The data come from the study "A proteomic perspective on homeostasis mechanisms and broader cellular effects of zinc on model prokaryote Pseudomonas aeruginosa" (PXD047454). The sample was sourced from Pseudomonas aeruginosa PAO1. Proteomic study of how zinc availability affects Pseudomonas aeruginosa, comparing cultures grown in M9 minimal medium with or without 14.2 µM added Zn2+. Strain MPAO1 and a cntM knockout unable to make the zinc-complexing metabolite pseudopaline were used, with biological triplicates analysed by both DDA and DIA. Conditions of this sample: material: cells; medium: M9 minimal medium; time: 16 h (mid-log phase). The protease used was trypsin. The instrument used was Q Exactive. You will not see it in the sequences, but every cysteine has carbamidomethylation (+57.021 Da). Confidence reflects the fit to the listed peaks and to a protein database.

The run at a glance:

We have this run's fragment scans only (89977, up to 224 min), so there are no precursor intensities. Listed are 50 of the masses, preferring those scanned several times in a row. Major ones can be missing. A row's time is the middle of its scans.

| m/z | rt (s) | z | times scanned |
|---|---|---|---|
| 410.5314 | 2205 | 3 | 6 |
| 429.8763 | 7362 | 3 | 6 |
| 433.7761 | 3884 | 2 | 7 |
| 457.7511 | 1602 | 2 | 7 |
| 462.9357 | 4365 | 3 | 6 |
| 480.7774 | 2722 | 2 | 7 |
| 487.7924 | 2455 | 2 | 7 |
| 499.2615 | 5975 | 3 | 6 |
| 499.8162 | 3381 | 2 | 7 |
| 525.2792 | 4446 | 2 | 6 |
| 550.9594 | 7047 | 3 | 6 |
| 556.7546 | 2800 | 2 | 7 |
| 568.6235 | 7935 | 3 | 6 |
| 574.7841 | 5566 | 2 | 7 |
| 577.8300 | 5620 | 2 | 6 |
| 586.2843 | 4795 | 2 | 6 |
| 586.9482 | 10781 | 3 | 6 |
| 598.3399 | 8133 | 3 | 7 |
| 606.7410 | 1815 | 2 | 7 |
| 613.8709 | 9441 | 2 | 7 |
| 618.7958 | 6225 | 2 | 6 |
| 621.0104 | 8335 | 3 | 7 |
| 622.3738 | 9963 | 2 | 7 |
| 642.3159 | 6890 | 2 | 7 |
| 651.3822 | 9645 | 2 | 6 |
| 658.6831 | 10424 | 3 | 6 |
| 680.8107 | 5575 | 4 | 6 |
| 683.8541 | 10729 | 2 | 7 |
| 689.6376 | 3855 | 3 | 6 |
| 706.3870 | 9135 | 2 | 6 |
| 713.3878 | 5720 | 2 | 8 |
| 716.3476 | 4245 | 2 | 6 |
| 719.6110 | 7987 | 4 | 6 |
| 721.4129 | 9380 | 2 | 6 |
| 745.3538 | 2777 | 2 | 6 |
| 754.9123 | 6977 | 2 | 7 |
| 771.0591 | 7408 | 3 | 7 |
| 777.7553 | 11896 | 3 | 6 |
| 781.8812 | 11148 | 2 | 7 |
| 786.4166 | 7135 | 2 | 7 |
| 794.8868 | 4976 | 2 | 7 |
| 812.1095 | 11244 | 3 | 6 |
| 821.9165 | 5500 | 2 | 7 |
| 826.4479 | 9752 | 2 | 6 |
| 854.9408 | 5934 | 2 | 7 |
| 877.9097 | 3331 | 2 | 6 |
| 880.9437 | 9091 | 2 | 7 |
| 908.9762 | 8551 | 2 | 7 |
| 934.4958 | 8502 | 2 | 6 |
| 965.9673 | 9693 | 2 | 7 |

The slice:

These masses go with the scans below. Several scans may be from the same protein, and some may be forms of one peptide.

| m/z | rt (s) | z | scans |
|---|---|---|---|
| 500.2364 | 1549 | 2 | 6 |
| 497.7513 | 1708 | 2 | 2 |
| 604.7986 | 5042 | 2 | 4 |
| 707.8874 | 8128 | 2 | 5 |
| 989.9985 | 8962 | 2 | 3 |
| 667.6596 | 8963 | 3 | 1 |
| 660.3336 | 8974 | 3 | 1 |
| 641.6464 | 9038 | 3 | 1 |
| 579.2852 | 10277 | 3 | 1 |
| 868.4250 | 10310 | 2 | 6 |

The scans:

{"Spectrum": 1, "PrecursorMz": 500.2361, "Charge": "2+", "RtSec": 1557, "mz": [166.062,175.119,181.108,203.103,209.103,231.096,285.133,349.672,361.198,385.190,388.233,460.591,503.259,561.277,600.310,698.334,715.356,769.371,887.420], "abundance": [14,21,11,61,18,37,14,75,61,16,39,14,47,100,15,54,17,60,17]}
Likeliest peptide: TEAHAEWR
Estimated confidence: 0.99
Next best: none
Assigned peaks: 175.119 (y1), 181.108 (int AH-CO), 203.103 (a2), 209.103 (int AH), 231.096 (b2), 349.672 (y5²⁺), 361.198 (y2), 385.190 (y6²⁺), 561.277 (y4), 698.334 (y5), 769.371 (y6)

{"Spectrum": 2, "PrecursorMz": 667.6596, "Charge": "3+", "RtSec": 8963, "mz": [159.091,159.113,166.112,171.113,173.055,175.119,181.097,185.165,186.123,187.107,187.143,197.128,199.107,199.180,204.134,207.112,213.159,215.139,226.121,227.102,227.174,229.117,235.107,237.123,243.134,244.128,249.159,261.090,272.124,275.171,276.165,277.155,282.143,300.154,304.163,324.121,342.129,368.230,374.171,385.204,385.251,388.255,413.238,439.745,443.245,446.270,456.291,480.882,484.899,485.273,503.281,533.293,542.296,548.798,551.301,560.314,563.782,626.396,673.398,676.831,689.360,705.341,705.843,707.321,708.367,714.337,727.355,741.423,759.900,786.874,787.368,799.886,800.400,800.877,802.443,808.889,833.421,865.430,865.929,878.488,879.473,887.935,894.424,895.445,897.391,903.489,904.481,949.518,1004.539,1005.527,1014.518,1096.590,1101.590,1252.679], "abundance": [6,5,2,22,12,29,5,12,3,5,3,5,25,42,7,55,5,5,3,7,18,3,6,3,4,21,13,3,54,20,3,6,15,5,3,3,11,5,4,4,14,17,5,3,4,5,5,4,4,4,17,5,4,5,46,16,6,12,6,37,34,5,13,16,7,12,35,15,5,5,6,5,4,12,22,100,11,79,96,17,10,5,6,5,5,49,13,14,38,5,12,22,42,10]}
Likeliest peptide: DGVIYTPEVTACLNGITR, carrying a sodium ion in place of a proton (+21.982 Da) at an undetermined site
Estimated confidence: 0.90
Next best: none
Assigned peaks: 173.055 (b2), 175.119 (y1), 186.123 (y3-H2O²⁺), 244.128 (a3), 272.124 (b3), 276.165 (y2), 385.204 (b4), 446.270 (y4), 560.314 (y5), 673.398 (y6), 676.831 (y12²⁺), 727.355 (y13²⁺), 799.886 (y14-H2O²⁺), 808.889 (y14²⁺), 833.421 (y7), 865.430 (y15²⁺), 865.929 (y15²⁺ M+1), 897.391 (b8)

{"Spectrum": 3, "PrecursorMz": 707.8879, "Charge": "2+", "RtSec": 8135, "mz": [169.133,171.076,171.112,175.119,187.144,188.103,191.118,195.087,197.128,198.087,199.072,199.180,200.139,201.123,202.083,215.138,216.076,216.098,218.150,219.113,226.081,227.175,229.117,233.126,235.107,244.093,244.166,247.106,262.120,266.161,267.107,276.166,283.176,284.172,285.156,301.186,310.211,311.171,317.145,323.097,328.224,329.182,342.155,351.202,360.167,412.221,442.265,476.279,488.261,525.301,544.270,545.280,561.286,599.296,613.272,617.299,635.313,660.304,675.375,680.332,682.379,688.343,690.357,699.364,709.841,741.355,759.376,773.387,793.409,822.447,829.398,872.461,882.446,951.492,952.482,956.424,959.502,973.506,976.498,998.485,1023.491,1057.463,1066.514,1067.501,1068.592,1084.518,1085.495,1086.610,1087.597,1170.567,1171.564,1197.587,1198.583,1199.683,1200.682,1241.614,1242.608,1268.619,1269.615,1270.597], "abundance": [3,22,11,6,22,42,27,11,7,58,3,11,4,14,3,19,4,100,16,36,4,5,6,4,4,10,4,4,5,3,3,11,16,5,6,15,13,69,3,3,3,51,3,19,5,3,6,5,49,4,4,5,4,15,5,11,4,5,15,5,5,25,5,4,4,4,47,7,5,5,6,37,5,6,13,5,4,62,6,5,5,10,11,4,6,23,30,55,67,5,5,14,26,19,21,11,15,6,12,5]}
Likeliest peptide: NTILTLAAEHGFK
Estimated confidence: 0.99
Next best: none
Assigned peaks: 187.144 (int TI-CO), 188.103 (a2), 195.087 (int HG), 197.128 (int TI-H2O), 198.087 (b2-H2O), 199.072 (b2-NH3), 199.180 (int IL-CO), 215.138 (int TI), 216.098 (b2), 227.175 (int IL), 267.107 (int EH), 301.186 (a3), 310.211 (int TIL-H2O), 311.171 (b3-H2O), 328.224 (int TIL), 329.182 (b3), 342.155 (int HGF), 351.202 (y3), 442.265 (b4), 488.261 (y4), 525.301 (b5-H2O), 599.296 (y5-H2O), 617.299 (y5), 688.343 (y6), 759.376 (y7), 872.461 (y8), 973.506 (y9), 1068.592 (y10-H2O), 1199.683 (y11), 1200.682 (y11 M+1)
Probably mixed in: DSFNEFAQLTSR, charge 2, m/z 707.83; its peaks: 175.119 (y1), 476.279 (y4), 675.375 (y6), 822.447 (y7), 951.492 (y8)

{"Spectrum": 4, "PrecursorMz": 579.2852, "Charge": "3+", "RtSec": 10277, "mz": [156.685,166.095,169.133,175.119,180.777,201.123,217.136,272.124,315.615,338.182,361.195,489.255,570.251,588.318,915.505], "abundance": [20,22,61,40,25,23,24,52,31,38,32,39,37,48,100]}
Likeliest peptide: DGVIWYDGELVQWR
Estimated confidence: 0.90
Next best: none
Assigned peaks: 175.119 (y1), 272.124 (b3), 361.195 (y2), 489.255 (y3), 588.318 (y4)

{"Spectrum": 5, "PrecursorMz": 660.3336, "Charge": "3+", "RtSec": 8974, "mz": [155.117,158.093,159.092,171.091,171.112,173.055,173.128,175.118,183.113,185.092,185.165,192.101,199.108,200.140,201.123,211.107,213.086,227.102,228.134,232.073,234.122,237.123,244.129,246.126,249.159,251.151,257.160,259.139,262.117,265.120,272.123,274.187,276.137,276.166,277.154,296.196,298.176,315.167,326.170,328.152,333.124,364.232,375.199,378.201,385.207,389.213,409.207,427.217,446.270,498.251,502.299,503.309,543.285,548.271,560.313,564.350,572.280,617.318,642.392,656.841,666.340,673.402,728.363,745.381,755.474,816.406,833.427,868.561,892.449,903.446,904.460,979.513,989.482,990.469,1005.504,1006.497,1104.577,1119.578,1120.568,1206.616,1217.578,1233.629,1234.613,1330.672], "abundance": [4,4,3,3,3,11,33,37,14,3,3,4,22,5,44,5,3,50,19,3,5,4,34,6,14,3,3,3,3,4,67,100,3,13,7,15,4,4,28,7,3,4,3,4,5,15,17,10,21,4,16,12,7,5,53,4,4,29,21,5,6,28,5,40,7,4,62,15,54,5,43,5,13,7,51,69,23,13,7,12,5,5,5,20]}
Against scan 2, the neutral mass is about 21.98 Da lighter. Recurring here: scan 2's b3, b4, y1, y2, y4, y5, y6 and y7.
Likeliest peptide: DGVIYTPEVTACLNGITR
Estimated confidence: 0.99
Next best: none
Assigned peaks: 158.093 (y1-NH3), 173.055 (b2), 175.118 (y1), 244.129 (a3), 259.139 (y2-NH3), 272.123 (b3), 276.166 (y2), 326.170 (int PEV), 328.152 (int TPE), 333.124 (int TAC), 378.201 (int IYT), 385.207 (b4), 427.217 (int TPEV), 446.270 (y4), 498.251 (int PEVTA), 543.285 (y5-NH3), 548.271 (b5), 560.313 (y5), 617.318 (y11²⁺), 656.841 (y12-H2O²⁺), 673.402 (y6), 728.363 (b7-H2O), 816.406 (y7-NH3), 833.427 (y7), 904.460 (y8), 1005.504 (y9), 1104.577 (y10), 1233.629 (y11), 1330.672 (y12)

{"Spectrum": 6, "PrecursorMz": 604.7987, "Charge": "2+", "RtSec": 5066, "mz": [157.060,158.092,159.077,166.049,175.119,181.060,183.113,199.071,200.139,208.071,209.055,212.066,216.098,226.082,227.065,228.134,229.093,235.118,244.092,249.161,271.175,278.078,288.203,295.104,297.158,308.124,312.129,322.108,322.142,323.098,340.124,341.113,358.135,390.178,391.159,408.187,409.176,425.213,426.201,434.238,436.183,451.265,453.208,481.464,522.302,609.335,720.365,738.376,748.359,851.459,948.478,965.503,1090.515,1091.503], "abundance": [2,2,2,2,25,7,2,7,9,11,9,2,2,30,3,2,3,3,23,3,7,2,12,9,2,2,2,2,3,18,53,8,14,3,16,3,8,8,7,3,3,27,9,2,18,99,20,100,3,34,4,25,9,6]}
Likeliest peptide: ENNLESAYIR
Estimated confidence: 0.99
Next best: none
Assigned peaks: 158.092 (y1-NH3), 159.077 (int SA), 175.119 (y1), 200.139 (int NL-CO), 216.098 (a2), 226.082 (b2-H2O), 227.065 (b2-NH3), 228.134 (int NL), 229.093 (int NN), 244.092 (b2), 271.175 (y2-NH3), 288.203 (y2), 322.142 (int SAY), 340.124 (b3-H2O), 358.135 (b3), 434.238 (y3-NH3), 451.265 (y3), 453.208 (b4-H2O), 522.302 (y4), 609.335 (y5), 720.365 (y6-H2O), 738.376 (y6), 851.459 (y7), 948.478 (y8-NH3), 965.503 (y8)

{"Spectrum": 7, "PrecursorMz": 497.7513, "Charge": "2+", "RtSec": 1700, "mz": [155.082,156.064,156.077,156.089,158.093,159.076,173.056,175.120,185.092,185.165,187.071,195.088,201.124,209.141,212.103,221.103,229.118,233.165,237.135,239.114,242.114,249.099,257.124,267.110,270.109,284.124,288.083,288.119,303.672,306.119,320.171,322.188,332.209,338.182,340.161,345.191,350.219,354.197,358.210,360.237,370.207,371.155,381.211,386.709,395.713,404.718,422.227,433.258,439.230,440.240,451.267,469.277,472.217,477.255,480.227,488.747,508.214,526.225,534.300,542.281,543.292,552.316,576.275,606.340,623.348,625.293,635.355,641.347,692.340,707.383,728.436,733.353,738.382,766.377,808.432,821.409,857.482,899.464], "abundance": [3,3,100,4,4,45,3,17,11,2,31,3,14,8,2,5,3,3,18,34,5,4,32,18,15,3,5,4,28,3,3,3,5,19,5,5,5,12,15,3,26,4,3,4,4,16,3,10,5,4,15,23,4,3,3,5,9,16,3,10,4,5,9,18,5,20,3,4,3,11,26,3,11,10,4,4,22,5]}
Likeliest peptide: DATTHVLTH
Estimated confidence: 0.99
Next best: none
Assigned peaks: 156.077 (y1), 159.076 (a2), 187.071 (b2), 209.141 (int HV-CO), 237.135 (int HV), 239.114 (y2-H2O), 257.124 (y2), 270.109 (b3-H2O), 288.119 (b3), 303.672 (y5²⁺), 320.171 (int THV-H2O), 338.182 (int THV), 340.161 (int TTH), 345.191 (y6-H2O²⁺), 350.219 (int HVL), 354.197 (y6²⁺), 370.207 (y3), 371.155 (b4-H2O), 395.713 (y7-H2O²⁺), 404.718 (y7²⁺), 439.230 (int TTHV), 440.240 (y8²⁺), 451.267 (y4-H2O), 469.277 (y4), 488.747 (prec-H2O²⁺), 508.214 (b5-H2O), 526.225 (b5), 606.340 (y5), 625.293 (b6), 707.383 (y6), 738.382 (b7), 808.432 (y7), 821.409 (b8-H2O)

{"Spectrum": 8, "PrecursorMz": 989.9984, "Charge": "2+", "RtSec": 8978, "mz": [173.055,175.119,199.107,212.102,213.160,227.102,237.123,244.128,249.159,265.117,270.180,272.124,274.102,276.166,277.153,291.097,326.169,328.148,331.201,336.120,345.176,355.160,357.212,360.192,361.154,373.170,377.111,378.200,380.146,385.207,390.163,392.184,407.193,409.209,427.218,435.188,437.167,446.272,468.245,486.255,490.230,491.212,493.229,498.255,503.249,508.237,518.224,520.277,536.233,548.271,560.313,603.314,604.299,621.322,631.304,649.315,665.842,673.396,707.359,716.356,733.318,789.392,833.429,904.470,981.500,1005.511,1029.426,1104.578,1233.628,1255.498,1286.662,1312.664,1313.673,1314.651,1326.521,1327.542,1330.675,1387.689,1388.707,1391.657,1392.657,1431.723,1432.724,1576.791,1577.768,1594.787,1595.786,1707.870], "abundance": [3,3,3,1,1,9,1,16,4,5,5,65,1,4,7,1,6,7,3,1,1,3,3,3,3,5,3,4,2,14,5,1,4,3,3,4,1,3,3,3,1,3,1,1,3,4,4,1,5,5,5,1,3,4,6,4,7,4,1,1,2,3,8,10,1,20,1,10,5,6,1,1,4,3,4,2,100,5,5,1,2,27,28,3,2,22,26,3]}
Same neutral mass as scan 5, in a different charge state and at about the same time. Shared peaks include that scan's y5, y6, y7, y8, y9, y10, y11 and y12.
Likeliest peptide: DGVIYTPEVTACLNGITR
Estimated confidence: 0.99
Next best: none
Assigned peaks: 173.055 (b2), 175.119 (y1), 199.107 (int TP), 213.160 (int VI), 227.102 (int PE), 237.123 (int YT-CO), 244.128 (a3), 249.159 (int IY-CO), 265.117 (int YT), 270.180 (int GVI), 272.124 (b3), 276.166 (y2), 277.153 (int IY), 326.169 (int PEV), 328.148 (int TPE), 357.212 (a4), 360.192 (int IYT-H2O), 378.200 (int IYT), 385.207 (b4), 427.218 (int TPEV), 446.272 (y4), 491.212 (int YTPE), 498.255 (int PEVTA), 520.277 (a5), 548.271 (b5), 560.313 (y5), 621.322 (a6), 631.304 (b6-H2O), 649.315 (b6), 665.842 (y12²⁺), 673.396 (y6), 707.359 (y13-H2O²⁺), 833.429 (y7), 904.470 (y8), 1005.511 (y9), 1104.578 (y10), 1233.628 (y11), 1312.664 (y12-H2O), 1330.675 (y12), 1431.723 (y13), 1432.724 (y13 M+1), 1577.768 (y14-NH3), 1594.787 (y14), 1595.786 (y14 M+1), 1707.870 (y15)

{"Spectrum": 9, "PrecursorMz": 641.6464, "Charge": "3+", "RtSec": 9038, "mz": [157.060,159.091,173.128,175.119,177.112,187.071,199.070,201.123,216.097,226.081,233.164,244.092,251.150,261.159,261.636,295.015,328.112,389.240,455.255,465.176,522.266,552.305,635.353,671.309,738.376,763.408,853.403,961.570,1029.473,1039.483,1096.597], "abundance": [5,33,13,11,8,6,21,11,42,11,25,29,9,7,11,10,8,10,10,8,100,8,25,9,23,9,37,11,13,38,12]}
Likeliest peptide: LFDSAHIMNMQIPYSR
Estimated confidence: 0.90
Next best: none
Assigned peaks: 175.119 (y1), 233.164 (a2), 261.159 (b2), 261.636 (y4²⁺), 522.266 (y4), 635.353 (y5), 671.309 (b6), 763.408 (y6), 1029.473 (b9)

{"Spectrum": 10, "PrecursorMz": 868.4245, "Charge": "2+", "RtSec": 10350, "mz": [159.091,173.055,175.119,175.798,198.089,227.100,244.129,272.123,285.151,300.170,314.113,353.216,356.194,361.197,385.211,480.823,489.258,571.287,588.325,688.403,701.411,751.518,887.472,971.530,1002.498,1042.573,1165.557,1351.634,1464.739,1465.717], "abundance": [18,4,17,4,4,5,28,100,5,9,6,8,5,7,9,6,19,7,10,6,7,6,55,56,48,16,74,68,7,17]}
The same neutral mass as scan 4, at another charge. Shared peaks include scan 4's b3, y1, y2, y3 and y4.
Likeliest peptide: DGVIWYDGELVQWR
Estimated confidence: 0.99
Next best: none
Assigned peaks: 159.091 (imm W), 173.055 (b2), 175.119 (y1), 244.129 (a3), 272.123 (b3), 300.170 (int IW), 361.197 (y2), 385.211 (b4), 489.258 (y3), 571.287 (b5), 588.325 (y4), 701.411 (y5), 887.472 (y7), 1002.498 (y8), 1165.557 (y9), 1351.634 (y10), 1464.739 (y11)

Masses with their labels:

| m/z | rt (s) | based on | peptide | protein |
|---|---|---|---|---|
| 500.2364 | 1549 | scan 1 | TEAHAEWR | ilvE |
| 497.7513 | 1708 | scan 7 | DATTHVLTH | ilvE |
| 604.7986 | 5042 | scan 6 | ENNLESAYIR | ilvE |
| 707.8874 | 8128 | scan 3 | NTILTLAAEHGFK | ilvE |
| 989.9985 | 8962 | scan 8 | DGVIYTPEVTACLNGITR | ilvE |
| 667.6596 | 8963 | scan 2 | DGVIYTPEVTACLNGITR with a sodium ion in place of a proton (+21.982 Da); the site is not settled | ilvE |
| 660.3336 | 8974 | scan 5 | DGVIYTPEVTACLNGITR | ilvE |
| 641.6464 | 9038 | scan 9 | LFDSAHIMNMQIPYSR | ilvE |
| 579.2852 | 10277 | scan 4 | DGVIWYDGELVQWR | ilvE |
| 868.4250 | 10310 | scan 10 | DGVIWYDGELVQWR | ilvE |

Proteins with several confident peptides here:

- Scans 1, 2, 3, 4, 5, 6, 7, 8, 9 and 10: 7 peptides of Branched-chain-amino-acid aminotransferase (ilvE, O86428). These scans cover residues 7-29, 62-77, 90-99, 205-235 and 296-303 of its 307 residues.